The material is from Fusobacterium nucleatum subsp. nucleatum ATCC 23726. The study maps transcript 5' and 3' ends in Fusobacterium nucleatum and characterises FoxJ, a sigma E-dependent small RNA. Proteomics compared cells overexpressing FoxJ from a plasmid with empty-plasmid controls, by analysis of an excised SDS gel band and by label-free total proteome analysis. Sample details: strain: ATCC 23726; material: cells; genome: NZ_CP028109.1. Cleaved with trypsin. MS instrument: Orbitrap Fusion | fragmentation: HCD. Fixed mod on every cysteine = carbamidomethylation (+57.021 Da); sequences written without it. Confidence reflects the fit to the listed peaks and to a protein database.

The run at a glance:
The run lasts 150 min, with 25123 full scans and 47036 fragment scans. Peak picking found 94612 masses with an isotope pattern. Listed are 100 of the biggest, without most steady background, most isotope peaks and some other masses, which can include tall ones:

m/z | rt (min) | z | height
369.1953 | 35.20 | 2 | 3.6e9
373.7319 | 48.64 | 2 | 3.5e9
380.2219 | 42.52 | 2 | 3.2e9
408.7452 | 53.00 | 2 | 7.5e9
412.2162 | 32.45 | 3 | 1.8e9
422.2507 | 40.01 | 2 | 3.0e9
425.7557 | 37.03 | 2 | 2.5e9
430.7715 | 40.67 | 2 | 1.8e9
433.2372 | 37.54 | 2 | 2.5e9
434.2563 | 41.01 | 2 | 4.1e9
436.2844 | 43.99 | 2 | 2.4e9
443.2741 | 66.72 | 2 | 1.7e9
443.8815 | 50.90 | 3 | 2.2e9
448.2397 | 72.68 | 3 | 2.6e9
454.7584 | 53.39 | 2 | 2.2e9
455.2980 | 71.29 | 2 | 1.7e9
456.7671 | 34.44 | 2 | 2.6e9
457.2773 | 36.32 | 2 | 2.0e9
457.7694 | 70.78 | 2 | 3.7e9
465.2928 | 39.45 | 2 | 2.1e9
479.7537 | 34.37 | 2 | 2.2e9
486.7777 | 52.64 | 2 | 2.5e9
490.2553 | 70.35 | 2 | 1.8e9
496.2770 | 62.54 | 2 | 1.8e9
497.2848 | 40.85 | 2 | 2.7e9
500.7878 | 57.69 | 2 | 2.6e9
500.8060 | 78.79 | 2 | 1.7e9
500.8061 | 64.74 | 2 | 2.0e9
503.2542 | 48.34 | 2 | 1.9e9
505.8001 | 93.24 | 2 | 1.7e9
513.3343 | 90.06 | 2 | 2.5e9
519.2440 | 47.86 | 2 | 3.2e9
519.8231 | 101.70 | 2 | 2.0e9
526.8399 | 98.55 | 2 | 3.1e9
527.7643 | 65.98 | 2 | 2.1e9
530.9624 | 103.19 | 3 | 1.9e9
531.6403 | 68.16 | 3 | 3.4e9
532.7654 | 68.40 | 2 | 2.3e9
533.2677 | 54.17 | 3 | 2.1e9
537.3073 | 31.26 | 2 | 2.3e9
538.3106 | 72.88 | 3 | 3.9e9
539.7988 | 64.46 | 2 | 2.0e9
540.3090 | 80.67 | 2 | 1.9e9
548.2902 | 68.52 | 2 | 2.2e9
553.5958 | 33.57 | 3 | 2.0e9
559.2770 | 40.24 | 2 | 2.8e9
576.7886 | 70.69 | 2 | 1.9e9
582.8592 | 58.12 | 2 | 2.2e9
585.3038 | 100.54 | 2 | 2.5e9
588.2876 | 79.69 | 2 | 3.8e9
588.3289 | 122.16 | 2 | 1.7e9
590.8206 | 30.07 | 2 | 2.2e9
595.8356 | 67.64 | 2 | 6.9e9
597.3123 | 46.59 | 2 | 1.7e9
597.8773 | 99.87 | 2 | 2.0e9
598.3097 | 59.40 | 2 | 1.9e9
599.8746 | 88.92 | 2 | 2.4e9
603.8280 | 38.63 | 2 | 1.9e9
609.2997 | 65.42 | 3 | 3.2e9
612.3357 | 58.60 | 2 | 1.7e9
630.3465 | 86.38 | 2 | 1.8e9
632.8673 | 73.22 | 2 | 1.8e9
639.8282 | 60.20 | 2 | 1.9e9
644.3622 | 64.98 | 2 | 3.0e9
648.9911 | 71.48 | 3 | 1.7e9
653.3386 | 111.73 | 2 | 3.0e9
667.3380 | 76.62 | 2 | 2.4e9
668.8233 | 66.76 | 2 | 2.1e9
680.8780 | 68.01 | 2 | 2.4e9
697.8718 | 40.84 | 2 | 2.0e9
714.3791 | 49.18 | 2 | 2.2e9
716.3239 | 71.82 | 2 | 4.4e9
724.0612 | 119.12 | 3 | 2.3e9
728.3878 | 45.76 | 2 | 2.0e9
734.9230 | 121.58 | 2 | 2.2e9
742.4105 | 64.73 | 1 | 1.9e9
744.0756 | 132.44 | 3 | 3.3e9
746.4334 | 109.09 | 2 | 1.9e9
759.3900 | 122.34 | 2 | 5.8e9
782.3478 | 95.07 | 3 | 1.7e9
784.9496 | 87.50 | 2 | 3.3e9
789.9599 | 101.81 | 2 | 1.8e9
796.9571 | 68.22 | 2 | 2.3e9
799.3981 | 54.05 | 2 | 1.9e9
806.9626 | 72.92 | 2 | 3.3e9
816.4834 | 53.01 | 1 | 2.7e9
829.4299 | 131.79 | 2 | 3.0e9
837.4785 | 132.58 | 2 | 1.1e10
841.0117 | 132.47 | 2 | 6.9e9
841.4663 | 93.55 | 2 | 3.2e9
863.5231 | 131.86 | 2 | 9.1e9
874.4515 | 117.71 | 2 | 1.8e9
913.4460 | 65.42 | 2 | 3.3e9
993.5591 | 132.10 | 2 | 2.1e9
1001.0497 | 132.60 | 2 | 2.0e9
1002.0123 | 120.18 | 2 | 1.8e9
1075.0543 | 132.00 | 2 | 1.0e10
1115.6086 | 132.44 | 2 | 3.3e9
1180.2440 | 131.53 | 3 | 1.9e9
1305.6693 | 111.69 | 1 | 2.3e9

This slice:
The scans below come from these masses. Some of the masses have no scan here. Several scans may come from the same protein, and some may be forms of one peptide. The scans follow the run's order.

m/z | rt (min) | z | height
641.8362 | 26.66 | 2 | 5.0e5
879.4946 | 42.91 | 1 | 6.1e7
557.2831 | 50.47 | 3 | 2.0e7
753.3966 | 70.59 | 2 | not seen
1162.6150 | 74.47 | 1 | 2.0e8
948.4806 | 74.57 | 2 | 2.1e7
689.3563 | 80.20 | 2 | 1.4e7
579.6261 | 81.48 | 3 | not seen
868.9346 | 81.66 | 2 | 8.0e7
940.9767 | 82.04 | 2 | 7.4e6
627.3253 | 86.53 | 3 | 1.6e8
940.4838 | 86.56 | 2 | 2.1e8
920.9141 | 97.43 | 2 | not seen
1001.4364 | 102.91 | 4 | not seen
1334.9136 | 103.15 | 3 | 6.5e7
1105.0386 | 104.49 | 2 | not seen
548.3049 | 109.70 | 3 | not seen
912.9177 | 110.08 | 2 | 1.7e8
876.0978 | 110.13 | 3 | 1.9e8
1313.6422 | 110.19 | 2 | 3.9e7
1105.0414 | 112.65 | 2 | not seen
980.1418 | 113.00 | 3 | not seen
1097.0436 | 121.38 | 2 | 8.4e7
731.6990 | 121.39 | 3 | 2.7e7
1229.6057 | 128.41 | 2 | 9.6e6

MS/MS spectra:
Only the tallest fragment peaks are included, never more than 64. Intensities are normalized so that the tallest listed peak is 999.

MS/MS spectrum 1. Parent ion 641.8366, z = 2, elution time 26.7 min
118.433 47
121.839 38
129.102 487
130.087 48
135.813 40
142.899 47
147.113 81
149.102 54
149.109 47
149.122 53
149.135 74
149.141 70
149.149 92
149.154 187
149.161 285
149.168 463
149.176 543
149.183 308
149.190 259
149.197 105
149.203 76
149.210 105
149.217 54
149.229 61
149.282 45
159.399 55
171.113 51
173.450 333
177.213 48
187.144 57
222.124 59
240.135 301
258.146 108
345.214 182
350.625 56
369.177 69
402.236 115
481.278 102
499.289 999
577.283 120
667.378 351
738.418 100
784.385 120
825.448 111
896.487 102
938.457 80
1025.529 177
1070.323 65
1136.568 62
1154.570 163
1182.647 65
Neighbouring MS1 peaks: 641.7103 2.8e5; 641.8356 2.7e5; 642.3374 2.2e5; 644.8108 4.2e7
First choice: KEEASAPAPGPTK (secure, 99%)
Peak identities: 147.113 [y1], 345.214 [y3], 402.236 [y4], 499.289 [y5], 667.378 [y7], 738.418 [y8], 825.448 [y9], 896.487 [y10], 1025.529 [y11], 1154.570 [y12], 258.146 [b2], 784.385 [b8], 938.457 [b10], 1136.568 [b12], 129.102 [y1-H2O], 130.087 [y1-NH3], 481.278 [y5-H2O], 240.135 [b2-H2O], 369.177 [b3-H2O]

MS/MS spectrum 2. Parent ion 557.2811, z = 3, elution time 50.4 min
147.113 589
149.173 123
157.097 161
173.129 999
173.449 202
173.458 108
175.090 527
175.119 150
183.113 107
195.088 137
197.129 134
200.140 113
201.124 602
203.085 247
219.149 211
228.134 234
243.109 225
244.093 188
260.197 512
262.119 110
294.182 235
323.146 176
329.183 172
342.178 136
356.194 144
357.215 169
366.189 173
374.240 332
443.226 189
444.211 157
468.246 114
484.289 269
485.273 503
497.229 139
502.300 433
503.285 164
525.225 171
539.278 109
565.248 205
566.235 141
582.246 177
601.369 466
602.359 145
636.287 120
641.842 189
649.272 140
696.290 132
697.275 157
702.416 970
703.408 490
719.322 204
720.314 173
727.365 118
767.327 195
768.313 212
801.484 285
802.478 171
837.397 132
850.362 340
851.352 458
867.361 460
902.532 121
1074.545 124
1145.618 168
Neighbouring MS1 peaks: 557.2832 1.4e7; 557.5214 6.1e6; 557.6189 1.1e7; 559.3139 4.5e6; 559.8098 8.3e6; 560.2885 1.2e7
First choice: not identified

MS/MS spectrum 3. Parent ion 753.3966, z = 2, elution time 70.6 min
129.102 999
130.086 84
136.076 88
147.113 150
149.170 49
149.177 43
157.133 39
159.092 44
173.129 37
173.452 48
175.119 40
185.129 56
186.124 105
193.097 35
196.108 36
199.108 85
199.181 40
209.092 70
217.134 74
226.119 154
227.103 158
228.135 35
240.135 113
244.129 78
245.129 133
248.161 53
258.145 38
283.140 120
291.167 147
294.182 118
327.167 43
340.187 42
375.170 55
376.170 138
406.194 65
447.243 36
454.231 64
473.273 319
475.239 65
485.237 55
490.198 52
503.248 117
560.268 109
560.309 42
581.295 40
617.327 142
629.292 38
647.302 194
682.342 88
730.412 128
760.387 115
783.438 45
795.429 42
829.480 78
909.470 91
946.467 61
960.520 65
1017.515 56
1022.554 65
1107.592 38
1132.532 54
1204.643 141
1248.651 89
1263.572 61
First choice: KEPEINITATDFK (secure, 99%)
Peak identities: 147.113 [y1], 294.182 [y2], 581.295 [y5], 682.342 [y6], 795.429 [y7], 909.470 [y8], 1022.554 [y9], 1248.651 [y11], 258.145 [b2], 129.102 [y1-H2O], 130.086 [y1-NH3], 240.135 [b2-H2O]
Looks chimeric with: DGKPFMVLGSPGATK [z=2] - 248.161 [y2], 473.273 [y5], 560.309 [y6], 617.327 [y7], 730.412 [y8], 829.480 [y9], 960.520 [y10], 1107.592 [y11], 1204.643 [y12]

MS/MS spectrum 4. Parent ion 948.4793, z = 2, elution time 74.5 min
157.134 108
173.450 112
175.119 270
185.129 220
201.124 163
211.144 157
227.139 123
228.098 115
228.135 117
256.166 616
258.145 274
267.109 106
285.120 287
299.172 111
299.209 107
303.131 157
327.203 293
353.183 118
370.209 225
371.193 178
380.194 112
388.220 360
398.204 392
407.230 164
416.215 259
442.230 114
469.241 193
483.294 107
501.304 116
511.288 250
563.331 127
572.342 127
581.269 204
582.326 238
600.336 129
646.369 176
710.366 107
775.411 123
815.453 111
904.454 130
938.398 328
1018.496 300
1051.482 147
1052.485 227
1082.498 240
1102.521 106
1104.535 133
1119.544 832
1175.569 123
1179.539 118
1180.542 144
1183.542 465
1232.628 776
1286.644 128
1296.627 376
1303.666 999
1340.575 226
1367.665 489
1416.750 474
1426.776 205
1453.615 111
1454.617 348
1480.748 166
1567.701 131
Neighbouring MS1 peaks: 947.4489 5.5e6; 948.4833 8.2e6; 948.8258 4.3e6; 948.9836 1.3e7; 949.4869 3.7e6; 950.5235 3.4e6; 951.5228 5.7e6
First choice: GTSGLLALTNEEM(+15.99)RPYK (secure, 99%)
Peak identities: 407.230 [y3], 563.331 [y4], 710.366 [y5], 1082.498 [y8], 1183.542 [y9], 1296.627 [y10], 1367.665 [y11], 1480.748 [y12], 303.131 [b4], 416.215 [b5], 600.336 [b7], 646.369 [y5-CH4SO], 775.411 [y6-CH4SO], 904.454 [y7-CH4SO], 1018.496 [y8-CH4SO], 1119.544 [y9-CH4SO], 1232.628 [y10-CH4SO], 1303.666 [y11-CH4SO], 1416.750 [y12-CH4SO], 228.098 [b3-H2O], 285.120 [b4-H2O], 398.204 [b5-H2O], 511.288 [b6-H2O], 582.326 [b7-H2O], 388.220 [a5], 572.342 [a7], 258.145 [internal SGL]
Looks chimeric with: AALALNCQINNESGFDR [z=2] - 175.119 [y1], 256.166 [b3], 327.203 [b4], 581.269 [y5], 938.398 [y8], 1051.482 [y9], 1179.539 [y10], 1453.615 [y12]

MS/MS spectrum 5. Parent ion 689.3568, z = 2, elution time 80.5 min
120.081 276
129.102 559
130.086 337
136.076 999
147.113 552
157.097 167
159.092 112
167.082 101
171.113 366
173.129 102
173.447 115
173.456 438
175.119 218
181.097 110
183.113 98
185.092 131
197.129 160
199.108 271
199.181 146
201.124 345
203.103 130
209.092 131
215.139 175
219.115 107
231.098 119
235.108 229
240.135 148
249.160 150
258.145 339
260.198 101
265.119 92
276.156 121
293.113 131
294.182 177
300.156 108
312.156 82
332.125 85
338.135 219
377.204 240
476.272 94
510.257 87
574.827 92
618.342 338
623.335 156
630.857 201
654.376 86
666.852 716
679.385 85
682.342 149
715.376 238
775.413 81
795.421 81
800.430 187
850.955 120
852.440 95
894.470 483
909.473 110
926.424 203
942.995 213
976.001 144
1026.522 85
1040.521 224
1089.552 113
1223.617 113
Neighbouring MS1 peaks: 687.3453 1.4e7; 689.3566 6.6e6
Against scan 3, this peptide measures about 128.08 Da lighter. The peaks in common include scan 3's y1, y2, y6, y7 and y8.
First choice: EPEINITATDFK (probable, 90%)
Peak identities: 147.113 [y1], 294.182 [y2], 510.257 [y4], 682.342 [y6], 795.421 [y7], 909.473 [y8], 129.102 [y1-H2O], 130.086 [y1-NH3], 209.092 [b2-H2O], 338.135 [b3-H2O], 199.108 [a2], 120.081 [imm. F]

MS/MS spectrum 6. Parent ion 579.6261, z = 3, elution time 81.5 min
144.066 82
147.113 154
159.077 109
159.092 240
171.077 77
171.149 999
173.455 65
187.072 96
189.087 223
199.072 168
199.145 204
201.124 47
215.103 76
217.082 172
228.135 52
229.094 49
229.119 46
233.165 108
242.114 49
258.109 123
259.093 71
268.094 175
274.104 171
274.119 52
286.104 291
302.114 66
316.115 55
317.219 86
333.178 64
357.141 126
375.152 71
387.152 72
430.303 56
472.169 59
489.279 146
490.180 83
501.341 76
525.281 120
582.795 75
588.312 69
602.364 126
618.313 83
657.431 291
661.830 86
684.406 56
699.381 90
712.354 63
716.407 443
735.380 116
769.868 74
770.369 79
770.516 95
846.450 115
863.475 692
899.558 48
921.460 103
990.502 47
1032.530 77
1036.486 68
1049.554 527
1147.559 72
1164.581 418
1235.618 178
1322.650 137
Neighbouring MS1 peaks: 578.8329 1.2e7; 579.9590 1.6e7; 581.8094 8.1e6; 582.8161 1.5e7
First choice: VVDTSADWFNIRGEK (secure, 99%)
Peak identities: 147.113 [y1], 333.178 [y3], 489.279 [y4], 602.364 [y5], 716.407 [y6], 863.475 [y7], 1049.554 [y8], 525.281 [y8²⁺], 1164.581 [y9], 582.795 [y9²⁺], 1235.618 [y10], 618.313 [y10²⁺], 1322.650 [y11], 661.830 [y11²⁺], 712.354 [y12²⁺], 769.868 [y13²⁺], 199.145 [b2], 699.381 [y6-NH3], 846.450 [y7-NH3], 1032.530 [y8-NH3], 1147.559 [y9-NH3], 171.149 [a2], 159.077 [internal SA], 171.077 [internal TS-H2O], 187.072 [internal AD], 189.087 [internal TS], 199.072 [internal DT-H2O], 215.103 [internal VD], 217.082 [internal DT], 228.135 [internal NI], 274.104 [internal SAD], 274.119 [internal DW-CO], 302.114 [internal DW], 375.152 [internal DTSA], 159.092 [imm. W], 770.369 [y13²⁺+i]
Looks chimeric with: AGEEIGVALGIK [z=2] - 258.109 [b3], 317.219 [y3], 387.152 [b4], 430.303 [y4], 501.341 [y5], 657.431 [y7], 770.516 [y8], 899.558 [y9]

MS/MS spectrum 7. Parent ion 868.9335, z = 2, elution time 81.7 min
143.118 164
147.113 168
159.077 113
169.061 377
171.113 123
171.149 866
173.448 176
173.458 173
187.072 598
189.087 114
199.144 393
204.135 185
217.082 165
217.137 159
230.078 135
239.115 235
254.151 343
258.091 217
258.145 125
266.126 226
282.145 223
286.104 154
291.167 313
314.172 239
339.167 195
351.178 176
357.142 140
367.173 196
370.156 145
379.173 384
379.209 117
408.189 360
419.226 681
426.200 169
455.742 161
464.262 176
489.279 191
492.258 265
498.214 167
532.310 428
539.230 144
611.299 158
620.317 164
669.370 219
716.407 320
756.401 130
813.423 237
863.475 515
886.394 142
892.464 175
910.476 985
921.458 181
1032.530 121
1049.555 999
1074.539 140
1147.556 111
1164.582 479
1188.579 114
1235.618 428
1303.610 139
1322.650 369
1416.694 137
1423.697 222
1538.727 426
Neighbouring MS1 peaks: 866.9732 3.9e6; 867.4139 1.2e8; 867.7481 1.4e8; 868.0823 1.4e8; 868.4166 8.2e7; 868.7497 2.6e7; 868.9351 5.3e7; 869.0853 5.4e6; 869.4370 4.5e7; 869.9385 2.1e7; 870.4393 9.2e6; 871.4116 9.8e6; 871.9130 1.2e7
The same neutral mass as scan 6, in a different charge state and at about the same time. Shared peaks include that scan's y1, y4, y6, y7, y8, y9, y10 and y11.
First choice: VVDTSADWFNIRGEK (secure, 99%)
Peak identities: 147.113 [y1], 489.279 [y4], 716.407 [y6], 863.475 [y7], 1049.555 [y8], 1164.582 [y9], 1235.618 [y10], 1322.650 [y11], 1423.697 [y12], 1538.727 [y13], 199.144 [b2], 314.172 [b3], 258.145 [y2-H2O], 1032.530 [y8-NH3], 1147.556 [y9-NH3], 171.149 [a2]
Looks chimeric with: EGIGSMIMTHQIDNYPGSHIGASGK [z=3] - 187.072 [b2], 204.135 [y2], 291.167 [y3], 419.226 [y5], 532.310 [y6], 669.370 [y7], 756.401 [y8], 813.423 [y9], 910.476 [y10]

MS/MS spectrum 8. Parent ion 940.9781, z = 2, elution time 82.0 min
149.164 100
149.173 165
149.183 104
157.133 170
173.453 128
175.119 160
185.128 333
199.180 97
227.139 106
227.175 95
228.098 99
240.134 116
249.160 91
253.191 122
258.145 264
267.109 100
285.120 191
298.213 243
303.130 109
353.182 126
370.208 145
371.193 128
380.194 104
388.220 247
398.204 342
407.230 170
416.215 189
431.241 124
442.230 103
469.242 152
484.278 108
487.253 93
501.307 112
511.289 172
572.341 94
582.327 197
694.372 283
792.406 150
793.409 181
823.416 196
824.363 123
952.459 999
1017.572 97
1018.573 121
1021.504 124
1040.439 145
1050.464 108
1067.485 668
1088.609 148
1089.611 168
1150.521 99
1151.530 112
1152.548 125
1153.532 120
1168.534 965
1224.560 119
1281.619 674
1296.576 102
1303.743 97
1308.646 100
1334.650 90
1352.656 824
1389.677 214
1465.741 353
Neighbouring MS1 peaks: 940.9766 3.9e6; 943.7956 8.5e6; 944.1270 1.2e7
Compared with scan 4, this peptide measures about 15.00 Da lighter. The peaks in common include that scan's b4, b5 and y3. Moved by the same mass: scan 4's y8 to 1067.485, y9 to 1168.534, y10 to 1281.619, y11 to 1352.656, y12 to 1465.741.
First choice: GTSGLLALTN(+0.98)EEMRPYK (secure, 99%)
Peak identities: 407.230 [y3], 694.372 [y5], 823.416 [y6], 952.459 [y7], 1067.485 [y8], 1168.534 [y9], 1281.619 [y10], 1352.656 [y11], 1465.741 [y12], 303.130 [b4], 416.215 [b5], 1050.464 [y8-NH3], 1150.521 [y9-H2O], 1334.650 [y11-H2O], 228.098 [b3-H2O], 285.120 [b4-H2O], 398.204 [b5-H2O], 511.289 [b6-H2O], 582.327 [b7-H2O], 388.220 [a5], 157.133 [internal LA-CO], 185.128 [internal LA], 199.180 [internal LL-CO], 227.175 [internal LL], 240.134 [internal SGL-H2O], 258.145 [internal SGL], 298.213 [internal LLA], 1151.530 [y9-H2O+i]

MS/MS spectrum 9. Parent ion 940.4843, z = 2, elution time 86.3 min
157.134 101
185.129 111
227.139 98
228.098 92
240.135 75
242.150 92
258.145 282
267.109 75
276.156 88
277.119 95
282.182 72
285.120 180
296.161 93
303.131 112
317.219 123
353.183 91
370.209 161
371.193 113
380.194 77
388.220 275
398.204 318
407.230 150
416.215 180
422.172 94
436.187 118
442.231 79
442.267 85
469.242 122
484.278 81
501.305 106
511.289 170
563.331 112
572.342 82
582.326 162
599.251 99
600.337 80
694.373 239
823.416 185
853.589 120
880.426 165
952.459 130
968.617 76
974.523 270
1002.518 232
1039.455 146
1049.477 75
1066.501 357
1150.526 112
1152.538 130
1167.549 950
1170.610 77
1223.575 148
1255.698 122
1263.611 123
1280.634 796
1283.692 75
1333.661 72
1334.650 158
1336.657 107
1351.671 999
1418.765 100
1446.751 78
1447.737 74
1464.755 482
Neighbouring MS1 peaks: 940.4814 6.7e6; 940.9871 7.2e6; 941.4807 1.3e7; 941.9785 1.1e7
Against scan 8, this peptide measures about 0.99 Da lighter. Shared peaks include scan 8's b4, b5, y3, y5, y6 and y7. Shifted by that mass: scan 8's y8 to 1066.501, y9 to 1167.549, y10 to 1280.634, y11 to 1351.671, y12 to 1464.755.
First choice: GTSGLLALTNEEMRPYK (secure, 99%)
Peak identities: 407.230 [y3], 563.331 [y4], 694.373 [y5], 823.416 [y6], 952.459 [y7], 1066.501 [y8], 1167.549 [y9], 1280.634 [y10], 1351.671 [y11], 1464.755 [y12], 303.131 [b4], 416.215 [b5], 600.337 [b7], 1049.477 [y8-NH3], 1150.526 [y9-NH3], 1263.611 [y10-NH3], 1333.661 [y11-H2O], 1334.650 [y11-NH3], 1446.751 [y12-H2O], 1447.737 [y12-NH3], 228.098 [b3-H2O], 285.120 [b4-H2O], 398.204 [b5-H2O], 511.289 [b6-H2O], 582.326 [b7-H2O], 388.220 [a5], 572.342 [a7], 157.134 [internal LA-CO], 185.129 [internal LA], 240.135 [internal SGL-H2O], 258.145 [internal SGL]
Looks chimeric with: QRYWGTPIPALYCEK [z=2] - 276.156 [y2], 436.187 [y3], 599.251 [y4], 880.426 [y7], 1002.518 [b8], 1170.610 [b10], 1283.692 [b11]

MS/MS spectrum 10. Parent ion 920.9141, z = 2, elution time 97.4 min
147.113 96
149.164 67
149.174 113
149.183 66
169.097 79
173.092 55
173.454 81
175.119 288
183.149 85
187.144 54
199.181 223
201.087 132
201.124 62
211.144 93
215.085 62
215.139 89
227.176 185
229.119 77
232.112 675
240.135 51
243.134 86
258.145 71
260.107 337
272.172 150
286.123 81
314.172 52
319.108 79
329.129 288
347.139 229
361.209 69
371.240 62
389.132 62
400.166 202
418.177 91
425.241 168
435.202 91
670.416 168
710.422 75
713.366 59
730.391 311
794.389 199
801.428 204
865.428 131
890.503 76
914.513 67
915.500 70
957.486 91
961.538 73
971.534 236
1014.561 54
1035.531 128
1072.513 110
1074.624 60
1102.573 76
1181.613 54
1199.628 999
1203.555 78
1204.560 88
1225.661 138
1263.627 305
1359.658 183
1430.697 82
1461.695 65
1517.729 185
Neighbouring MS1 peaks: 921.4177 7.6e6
First choice: CVSACPMGLAPLM(+15.99)FDR (secure, 99%)
Peak identities: 175.119 [y1], 794.389 [y6], 865.428 [y7], 1035.531 [y9], 1263.627 [y11], 260.107 [b2], 347.139 [b3], 418.177 [b4], 730.391 [y6-CH4SO], 801.428 [y7-CH4SO], 914.513 [y8-CH4SO], 971.534 [y9-CH4SO], 1102.573 [y10-CH4SO], 1199.628 [y11-CH4SO], 1359.658 [y12-CH4SO], 1430.697 [y13-CH4SO], 1517.729 [y14-CH4SO], 329.129 [b3-H2O], 400.166 [b4-H2O], 232.112 [a2], 240.135 [internal VSA-H2O], 258.145 [internal VSA], 286.123 [internal PMG], 319.108 [internal SAC], 389.132 [internal CPM]

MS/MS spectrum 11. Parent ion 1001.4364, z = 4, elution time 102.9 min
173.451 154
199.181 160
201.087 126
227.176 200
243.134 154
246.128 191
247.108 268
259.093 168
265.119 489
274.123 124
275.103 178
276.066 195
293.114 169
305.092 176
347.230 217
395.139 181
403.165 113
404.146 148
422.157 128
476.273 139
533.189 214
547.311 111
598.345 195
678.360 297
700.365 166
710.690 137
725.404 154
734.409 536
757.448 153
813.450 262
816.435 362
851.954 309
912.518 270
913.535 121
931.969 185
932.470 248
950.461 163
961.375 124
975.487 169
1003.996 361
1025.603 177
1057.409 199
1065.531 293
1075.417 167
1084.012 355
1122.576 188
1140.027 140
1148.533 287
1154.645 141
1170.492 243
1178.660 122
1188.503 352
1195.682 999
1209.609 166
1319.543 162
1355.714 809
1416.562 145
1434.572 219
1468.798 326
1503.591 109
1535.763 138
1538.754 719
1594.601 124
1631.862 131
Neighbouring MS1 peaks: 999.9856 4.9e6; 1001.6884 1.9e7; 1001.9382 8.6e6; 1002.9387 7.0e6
First choice: EYEEMAAHNLMDCIECGSCAYICPANRPLAESIK (secure, 99%)
Peak identities: 347.230 [y3], 476.273 [y4], 547.311 [y5], 757.448 [y7], 1195.682 [y11], 598.345 [y11²⁺], 1355.714 [y12], 678.360 [y12²⁺], 1468.798 [y13], 1631.862 [y14], 816.435 [y14²⁺], 851.954 [y15²⁺], 931.969 [y16²⁺], 975.487 [y17²⁺], 1003.996 [y18²⁺], 1084.012 [y19²⁺], 1148.533 [y20²⁺], 293.114 [b2], 422.157 [b3], 961.375 [b8], 1075.417 [b9], 1188.503 [b10], 1319.543 [b11], 1434.572 [b12], 1594.601 [b13], 1178.660 [y11-NH3], 1140.027 [y20-NH3²⁺], 275.103 [b2-H2O], 404.146 [b3-H2O], 533.189 [b4-H2O], 1057.409 [b9-H2O], 1170.492 [b10-H2O], 1416.562 [b12-H2O], 265.119 [a2], 201.087 [internal AE], 243.134 [internal IE], 246.128 [internal CI-CO], 259.093 [internal EE], 274.123 [internal CI], 276.066 [internal DC], 305.092 [internal CGS], 395.139 [internal CAY], 403.165 [internal CIE], 932.470 [y16²⁺+i]

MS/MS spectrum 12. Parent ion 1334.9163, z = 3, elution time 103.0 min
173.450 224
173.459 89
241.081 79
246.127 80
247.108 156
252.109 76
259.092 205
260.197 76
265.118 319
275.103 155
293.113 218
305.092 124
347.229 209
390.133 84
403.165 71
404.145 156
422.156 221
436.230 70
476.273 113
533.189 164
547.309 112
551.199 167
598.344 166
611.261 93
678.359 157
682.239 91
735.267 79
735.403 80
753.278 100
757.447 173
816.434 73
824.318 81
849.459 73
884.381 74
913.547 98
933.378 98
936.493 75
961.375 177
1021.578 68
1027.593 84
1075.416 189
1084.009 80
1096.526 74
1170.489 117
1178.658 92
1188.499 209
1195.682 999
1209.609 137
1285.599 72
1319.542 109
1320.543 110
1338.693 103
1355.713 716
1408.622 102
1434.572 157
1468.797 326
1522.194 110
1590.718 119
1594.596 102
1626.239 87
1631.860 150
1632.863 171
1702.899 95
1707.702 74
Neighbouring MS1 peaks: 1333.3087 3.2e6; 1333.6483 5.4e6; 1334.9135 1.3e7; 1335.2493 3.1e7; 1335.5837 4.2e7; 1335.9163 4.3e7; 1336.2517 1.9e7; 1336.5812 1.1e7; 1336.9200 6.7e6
The same neutral mass as scan 11, at another charge and at about the same time. The peaks in common include scan 11's y11, y11²⁺, y12, y12²⁺, y13, y14, y14²⁺ and y19²⁺.
First choice: EYEEMAAHNLMDCIECGSCAYICPANRPLAESIK (secure, 99%)
Peak identities: 260.197 [y2], 347.229 [y3], 476.273 [y4], 547.309 [y5], 757.447 [y7], 913.547 [y8], 1027.593 [y9], 1195.682 [y11], 598.344 [y11²⁺], 1355.713 [y12], 678.359 [y12²⁺], 1468.797 [y13], 1631.860 [y14], 816.434 [y14²⁺], 1702.899 [y15], 1084.009 [y19²⁺], 293.113 [b2], 422.156 [b3], 551.199 [b4], 682.239 [b5], 753.278 [b6], 824.318 [b7], 961.375 [b8], 1075.416 [b9], 1188.499 [b10], 1319.542 [b11], 1434.572 [b12], 1594.596 [b13], 1178.658 [y11-NH3], 1338.693 [y12-NH3], 275.103 [b2-H2O], 404.145 [b3-H2O], 533.189 [b4-H2O], 735.267 [b6-H2O], 1170.489 [b10-H2O], 265.118 [a2], 933.378 [a8], 241.081 [internal EE-H2O], 252.109 [internal HN], 259.092 [internal EE], 305.092 [internal CGS], 390.133 [internal EEM], 403.165 [internal CIE], 436.230 [internal AHNL], 1320.543 [b11+i], 1632.863 [y14+i]

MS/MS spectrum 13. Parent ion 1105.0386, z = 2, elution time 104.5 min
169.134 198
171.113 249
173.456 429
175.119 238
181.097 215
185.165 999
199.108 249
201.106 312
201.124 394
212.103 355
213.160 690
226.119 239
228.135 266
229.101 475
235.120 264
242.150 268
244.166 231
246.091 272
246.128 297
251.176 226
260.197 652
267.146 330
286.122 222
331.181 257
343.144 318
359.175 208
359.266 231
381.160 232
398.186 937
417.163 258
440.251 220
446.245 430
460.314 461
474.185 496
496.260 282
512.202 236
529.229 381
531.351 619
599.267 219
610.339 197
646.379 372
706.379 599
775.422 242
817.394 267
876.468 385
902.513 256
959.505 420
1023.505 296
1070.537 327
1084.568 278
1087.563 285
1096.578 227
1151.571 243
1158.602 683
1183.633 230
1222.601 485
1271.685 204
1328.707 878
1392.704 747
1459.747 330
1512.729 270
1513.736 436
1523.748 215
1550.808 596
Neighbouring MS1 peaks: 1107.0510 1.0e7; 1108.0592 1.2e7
First choice: LVMGGPMMGLAQM(+15.99)TEDATVIK (secure, 99%)
Peak identities: 260.197 [y2], 359.266 [y3], 460.314 [y4], 531.351 [y5], 646.379 [y6], 775.422 [y7], 876.468 [y8], 1023.505 [y9], 1151.571 [y10], 1222.601 [y11], 1392.704 [y13], 1523.748 [y14], 213.160 [b2], 959.505 [y9-CH4SO], 1087.563 [y10-CH4SO], 1158.602 [y11-CH4SO], 1271.685 [y12-CH4SO], 1328.707 [y13-CH4SO], 1459.747 [y14-CH4SO], 185.165 [a2], 212.103 [internal GGP], 242.150 [internal GLA], 246.091 [internal MGG], 286.122 [internal GPM], 343.144 [internal MGGP], 417.163 [internal GPMM]

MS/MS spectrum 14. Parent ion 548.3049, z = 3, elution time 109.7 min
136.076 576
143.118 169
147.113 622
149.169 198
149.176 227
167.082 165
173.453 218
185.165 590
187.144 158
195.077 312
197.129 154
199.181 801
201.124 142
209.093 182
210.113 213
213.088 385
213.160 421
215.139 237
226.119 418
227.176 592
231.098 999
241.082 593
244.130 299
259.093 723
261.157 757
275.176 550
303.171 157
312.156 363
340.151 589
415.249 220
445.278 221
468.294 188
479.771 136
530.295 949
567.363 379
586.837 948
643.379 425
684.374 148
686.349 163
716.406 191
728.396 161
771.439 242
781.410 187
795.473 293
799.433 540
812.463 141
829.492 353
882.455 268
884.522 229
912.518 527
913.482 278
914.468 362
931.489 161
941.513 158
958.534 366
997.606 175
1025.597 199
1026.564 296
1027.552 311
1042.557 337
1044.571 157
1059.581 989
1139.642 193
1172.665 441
First choice: EEVLLTEIRDALNK (secure, 99%)
Peak identities: 147.113 [y1], 261.157 [y2], 445.278 [y4], 716.406 [y6], 829.492 [y7], 415.249 [y7²⁺], 958.534 [y8], 479.771 [y8²⁺], 1059.581 [y9], 530.295 [y9²⁺], 1172.665 [y10], 586.837 [y10²⁺], 643.379 [y11²⁺], 259.093 [b2], 244.130 [y2-NH3], 812.463 [y7-NH3], 941.513 [y8-NH3], 1042.557 [y9-NH3], 241.082 [b2-H2O], 340.151 [b3-H2O], 231.098 [a2], 185.165 [internal VL-CO], 187.144 [internal LT-CO], 197.129 [internal LT-H2O], 199.181 [internal LL-CO], 213.160 [internal VL], 215.139 [internal LT], 227.176 [internal LL]

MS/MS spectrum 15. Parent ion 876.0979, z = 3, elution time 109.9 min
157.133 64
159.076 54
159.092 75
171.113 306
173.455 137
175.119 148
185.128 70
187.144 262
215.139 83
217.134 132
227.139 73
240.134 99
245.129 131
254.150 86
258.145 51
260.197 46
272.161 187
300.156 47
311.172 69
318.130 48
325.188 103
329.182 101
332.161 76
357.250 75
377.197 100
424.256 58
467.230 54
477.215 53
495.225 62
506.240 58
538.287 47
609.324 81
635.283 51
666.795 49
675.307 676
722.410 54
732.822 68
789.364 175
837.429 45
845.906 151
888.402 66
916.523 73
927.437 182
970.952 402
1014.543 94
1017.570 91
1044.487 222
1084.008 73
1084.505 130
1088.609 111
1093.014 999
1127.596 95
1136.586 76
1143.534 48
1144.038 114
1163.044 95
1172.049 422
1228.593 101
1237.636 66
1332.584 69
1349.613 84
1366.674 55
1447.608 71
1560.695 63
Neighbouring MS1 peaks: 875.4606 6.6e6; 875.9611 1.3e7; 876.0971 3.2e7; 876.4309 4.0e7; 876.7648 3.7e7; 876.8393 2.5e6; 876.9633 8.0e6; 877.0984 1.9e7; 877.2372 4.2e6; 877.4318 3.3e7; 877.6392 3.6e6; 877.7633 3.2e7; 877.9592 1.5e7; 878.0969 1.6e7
First choice: VAIGTPFSYILDNCGINREEMAR (secure, 99%)
Peak identities: 175.119 [y1], 377.197 [y3], 506.240 [y4], 635.283 [y5], 1349.613 [y11], 675.307 [y11²⁺], 732.822 [y12²⁺], 789.364 [y13²⁺], 845.906 [y14²⁺], 927.437 [y15²⁺], 970.952 [y16²⁺], 1044.487 [y17²⁺], 1093.014 [y18²⁺], 1143.534 [y19²⁺], 1172.049 [y20²⁺], 1228.593 [y21²⁺], 171.113 [b2], 888.402 [y7-NH3], 1332.584 [y11-NH3], 666.795 [y11-NH3²⁺], 1447.608 [y12-NH3], 1560.695 [y13-NH3], 1084.008 [y18-H2O²⁺], 1084.505 [y18-NH3²⁺], 1163.044 [y20-H2O²⁺], 424.256 [b5-H2O], 157.133 [internal AI-CO], 159.076 [internal GT], 185.128 [internal AI], 217.134 [internal PF-CO], 245.129 [internal PF], 332.161 [internal PFS], 495.225 [internal PFSY], 1144.038 [y19²⁺+i]
Looks chimeric with: TIGLETGELDIAYDIK [z=2] - 215.139 [b2], 260.197 [y2], 272.161 [b3], 538.287 [y4], 609.324 [y5], 722.410 [y6], 1136.586 [y10], 1237.636 [y11], 1366.674 [y12]

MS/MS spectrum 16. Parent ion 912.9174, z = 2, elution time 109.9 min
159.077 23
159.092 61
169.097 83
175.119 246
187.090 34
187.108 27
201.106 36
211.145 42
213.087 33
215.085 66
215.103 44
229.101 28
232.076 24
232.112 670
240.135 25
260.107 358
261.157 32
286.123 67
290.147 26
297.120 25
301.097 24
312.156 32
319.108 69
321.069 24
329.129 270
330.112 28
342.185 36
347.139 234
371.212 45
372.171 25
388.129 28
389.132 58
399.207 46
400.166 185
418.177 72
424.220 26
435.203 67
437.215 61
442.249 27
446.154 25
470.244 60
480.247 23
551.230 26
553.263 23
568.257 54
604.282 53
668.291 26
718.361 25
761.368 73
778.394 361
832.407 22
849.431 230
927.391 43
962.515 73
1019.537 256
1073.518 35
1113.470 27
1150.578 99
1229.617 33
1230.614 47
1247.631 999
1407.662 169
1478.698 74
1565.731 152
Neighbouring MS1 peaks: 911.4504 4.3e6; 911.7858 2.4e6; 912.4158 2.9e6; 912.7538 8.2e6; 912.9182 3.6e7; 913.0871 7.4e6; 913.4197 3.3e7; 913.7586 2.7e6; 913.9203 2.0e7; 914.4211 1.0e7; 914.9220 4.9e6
Compared with scan 10, the neutral mass is about 15.99 Da lighter. Recurring here: scan 10's b2, b3, b4 and y1. Moved by the same mass: that scan's y6 to 778.394, y7 to 849.431, y9 to 1019.537, y11 to 1247.631.
First choice: CVSACPMGLAPLMFDR (secure, 99%)
Peak identities: 175.119 [y1], 290.147 [y2], 437.215 [y3], 568.257 [y4], 778.394 [y6], 849.431 [y7], 962.515 [y8], 1019.537 [y9], 1150.578 [y10], 1247.631 [y11], 1407.662 [y12], 1478.698 [y13], 1565.731 [y14], 260.107 [b2], 347.139 [b3], 418.177 [b4], 551.230 [y4-NH3], 761.368 [y6-NH3], 832.407 [y7-NH3], 1229.617 [y11-H2O], 1230.614 [y11-NH3], 329.129 [b3-H2O], 400.166 [b4-H2O], 232.112 [a2], 159.077 [internal SA], 169.097 [internal AP], 187.108 [internal VS], 201.106 [internal PM-CO], 211.145 [internal PL], 229.101 [internal PM], 232.076 [internal AC], 286.123 [internal PMG], 301.097 [internal SAC-H2O], 319.108 [internal SAC], 342.185 [internal PLM], 389.132 [internal CPM], 399.207 [internal PMGL], 446.154 [internal CPMG], 470.244 [internal PMGLA], 604.282 [internal PLMFD]

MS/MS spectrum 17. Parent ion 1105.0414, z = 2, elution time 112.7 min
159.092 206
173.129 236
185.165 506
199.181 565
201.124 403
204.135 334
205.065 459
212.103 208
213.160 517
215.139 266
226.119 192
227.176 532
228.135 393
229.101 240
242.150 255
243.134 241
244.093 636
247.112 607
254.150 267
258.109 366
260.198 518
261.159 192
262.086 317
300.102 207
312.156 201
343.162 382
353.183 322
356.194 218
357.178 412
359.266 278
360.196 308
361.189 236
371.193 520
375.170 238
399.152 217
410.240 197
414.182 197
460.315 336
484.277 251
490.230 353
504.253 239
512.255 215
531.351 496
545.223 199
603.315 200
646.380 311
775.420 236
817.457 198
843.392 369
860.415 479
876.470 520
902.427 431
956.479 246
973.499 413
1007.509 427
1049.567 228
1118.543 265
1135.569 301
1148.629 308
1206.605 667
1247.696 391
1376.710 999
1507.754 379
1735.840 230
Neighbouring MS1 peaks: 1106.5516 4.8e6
Same precursor as scan 13, but 8 min later. A modification may sit on another residue here, which would move the fragments between the two sites. The peaks in common include that scan's b2, y2, y3, y4, y5, y6, y7 and y8.
First choice: LVM(+15.99)GGPMMGLAQMTEDATVIK (secure, 98%)
Peak identities: 260.198 [y2], 359.266 [y3], 460.315 [y4], 531.351 [y5], 646.380 [y6], 775.420 [y7], 876.470 [y8], 1007.509 [y9], 1135.569 [y10], 1206.605 [y11], 1376.710 [y13], 1507.754 [y14], 1735.840 [y16], 213.160 [b2], 360.196 [b3], 1118.543 [y10-NH3], 410.240 [b5-CH4SO], 185.165 [a2], 212.103 [internal GGP], 242.150 [internal GLA], 262.086 [internal M(+15.99)GG]

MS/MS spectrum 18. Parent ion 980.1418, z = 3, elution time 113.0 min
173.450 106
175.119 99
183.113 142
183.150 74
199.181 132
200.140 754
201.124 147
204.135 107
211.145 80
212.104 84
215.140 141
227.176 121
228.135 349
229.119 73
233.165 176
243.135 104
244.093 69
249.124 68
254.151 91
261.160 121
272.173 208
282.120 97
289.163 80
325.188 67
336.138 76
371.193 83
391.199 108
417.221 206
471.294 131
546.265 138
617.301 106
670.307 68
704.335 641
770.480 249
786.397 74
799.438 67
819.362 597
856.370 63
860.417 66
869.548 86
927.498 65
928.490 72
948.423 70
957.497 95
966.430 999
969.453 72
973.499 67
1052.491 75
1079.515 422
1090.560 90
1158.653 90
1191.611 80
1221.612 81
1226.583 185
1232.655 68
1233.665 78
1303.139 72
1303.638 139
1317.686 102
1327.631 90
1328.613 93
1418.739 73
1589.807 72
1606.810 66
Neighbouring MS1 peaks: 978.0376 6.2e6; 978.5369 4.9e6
First choice: not identified

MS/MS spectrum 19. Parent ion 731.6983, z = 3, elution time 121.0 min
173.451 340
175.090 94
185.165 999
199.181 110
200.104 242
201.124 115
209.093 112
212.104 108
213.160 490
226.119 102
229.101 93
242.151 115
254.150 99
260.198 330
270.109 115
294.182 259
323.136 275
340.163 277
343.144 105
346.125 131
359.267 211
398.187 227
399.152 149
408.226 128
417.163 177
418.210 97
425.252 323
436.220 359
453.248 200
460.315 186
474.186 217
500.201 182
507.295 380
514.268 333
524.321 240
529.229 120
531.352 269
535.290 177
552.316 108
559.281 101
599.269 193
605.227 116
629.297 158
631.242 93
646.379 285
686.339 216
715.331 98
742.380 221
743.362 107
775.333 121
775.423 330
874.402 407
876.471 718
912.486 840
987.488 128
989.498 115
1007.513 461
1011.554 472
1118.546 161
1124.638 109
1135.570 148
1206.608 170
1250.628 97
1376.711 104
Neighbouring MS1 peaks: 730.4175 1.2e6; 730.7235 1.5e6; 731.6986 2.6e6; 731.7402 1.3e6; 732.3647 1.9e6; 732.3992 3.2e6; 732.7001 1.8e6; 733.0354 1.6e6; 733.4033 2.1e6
Compared with scan 13, this peptide measures about 15.99 Da lighter. The peaks in common include scan 13's b2, y2, y3, y4, y5, y6, y7 and y8. Moved by the same mass: that scan's y9 to 1007.513, y10 to 1135.570, y11 to 1206.608, y13 to 1376.711.
First choice: LVMGGPMMGLAQMTEDATVIK (secure, 99%)
Peak identities: 260.198 [y2], 359.267 [y3], 460.315 [y4], 531.352 [y5], 646.379 [y6], 775.423 [y7], 876.471 [y8], 1007.513 [y9], 1135.570 [y10], 1206.608 [y11], 1376.711 [y13], 213.160 [b2], 686.339 [b7], 874.402 [b9], 987.488 [b10], 989.498 [y9-H2O], 1118.546 [y10-NH3], 559.281 [y10-H2O²⁺], 185.165 [a2], 200.104 [internal AQ], 201.124 [internal TV], 212.104 [internal GGP], 229.101 [internal PM], 242.151 [internal GLA], 343.144 [internal MGGP], 346.125 [internal TED], 417.163 [internal GPMM]

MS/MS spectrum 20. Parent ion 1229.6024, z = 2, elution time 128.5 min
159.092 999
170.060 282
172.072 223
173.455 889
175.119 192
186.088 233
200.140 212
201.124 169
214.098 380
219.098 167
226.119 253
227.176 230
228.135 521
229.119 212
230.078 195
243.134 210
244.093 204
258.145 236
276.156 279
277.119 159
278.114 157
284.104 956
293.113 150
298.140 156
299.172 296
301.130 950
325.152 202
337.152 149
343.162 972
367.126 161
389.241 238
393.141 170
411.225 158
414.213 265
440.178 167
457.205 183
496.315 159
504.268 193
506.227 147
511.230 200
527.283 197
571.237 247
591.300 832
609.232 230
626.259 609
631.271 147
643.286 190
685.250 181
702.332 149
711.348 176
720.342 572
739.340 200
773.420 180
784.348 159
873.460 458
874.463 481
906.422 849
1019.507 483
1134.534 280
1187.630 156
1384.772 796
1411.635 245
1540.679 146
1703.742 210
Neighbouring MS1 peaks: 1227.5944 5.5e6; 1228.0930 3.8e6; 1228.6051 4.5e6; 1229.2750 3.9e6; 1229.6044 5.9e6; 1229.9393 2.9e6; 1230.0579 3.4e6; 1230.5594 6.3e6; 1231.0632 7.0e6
First choice: not identified
Seems to contain ions of: WNLNDIYENYDIWESDLEK [z=2] - 276.156 [y2], 301.130 [b2], 389.241 [y3], 414.213 [b3], 504.268 [y4], 591.300 [y5], 643.286 [b5], 720.342 [y6], 906.422 [y7], 1019.507 [y8], 1134.534 [y9], 1411.635 [y11], 1540.679 [y12], 1703.742 [y13]

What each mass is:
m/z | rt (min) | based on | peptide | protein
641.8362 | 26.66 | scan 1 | KEEASAPAPGPTK | mscL
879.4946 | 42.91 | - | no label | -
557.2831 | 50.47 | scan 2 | no label | -
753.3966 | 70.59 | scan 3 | KEPEINITATDFK | Uncharacterized protein (D5RCK5)
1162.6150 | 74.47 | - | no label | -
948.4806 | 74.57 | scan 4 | GTSGLLALTNEEM(+15.99)RPYK | rnfC
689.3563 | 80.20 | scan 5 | EPEINITATDFK | Uncharacterized protein (D5RCK5)
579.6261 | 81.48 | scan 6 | VVDTSADWFNIRGEK | Autotransporter domain-containing protein (A0ABN5J5C8)
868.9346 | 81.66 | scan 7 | VVDTSADWFNIRGEK | Autotransporter domain-containing protein (A0ABN5J5C8)
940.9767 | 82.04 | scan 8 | GTSGLLALTN(+0.98)EEMRPYK | rnfC
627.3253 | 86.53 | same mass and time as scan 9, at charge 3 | GTSGLLALTNEEMRPYK | rnfC
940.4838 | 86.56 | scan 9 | GTSGLLALTNEEMRPYK | rnfC
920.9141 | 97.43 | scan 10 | CVSACPMGLAPLM(+15.99)FDR | rnfC
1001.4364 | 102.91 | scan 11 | EYEEMAAHNLMDCIECGSCAYICPANRPLAESIK | rnfC
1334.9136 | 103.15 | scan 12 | EYEEMAAHNLMDCIECGSCAYICPANRPLAESIK | rnfC
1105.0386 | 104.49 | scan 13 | LVMGGPMMGLAQM(+15.99)TEDATVIK | rnfC
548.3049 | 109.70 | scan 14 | EEVLLTEIRDALNK | mscL
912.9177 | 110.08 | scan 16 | CVSACPMGLAPLMFDR | rnfC
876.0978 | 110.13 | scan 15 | VAIGTPFSYILDNCGINREEMAR | rnfC
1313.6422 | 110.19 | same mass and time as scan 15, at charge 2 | VAIGTPFSYILDNCGINREEMAR | rnfC
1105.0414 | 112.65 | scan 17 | LVM(+15.99)GGPMMGLAQMTEDATVIK | rnfC
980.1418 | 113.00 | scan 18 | no label | -
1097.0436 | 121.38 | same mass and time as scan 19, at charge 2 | LVMGGPMMGLAQMTEDATVIK | rnfC
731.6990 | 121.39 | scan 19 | LVMGGPMMGLAQMTEDATVIK | rnfC
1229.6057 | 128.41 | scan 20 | no label | -

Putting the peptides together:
- Scans 1 and 14: 2 peptides of Large-conductance mechanosensitive channel (mscL, Q8RFE0). These scans cover residues 112-138 of its 142 residues.
- Scans 3 and 5: 2 peptides of Uncharacterized protein (HMPREF0397_0940, D5RCK5). These scans cover residues 50-62 of its 116 residues.
- Scans 4, 8, 9, 10, 11, 12, 13, 15, 16, 17 and 19: 5 peptides of Ion-translocating oxidoreductase complex subunit C (rnfC, D5RF80). These scans cover residues 306-366, 376-391 and 397-430 of its 441 residues.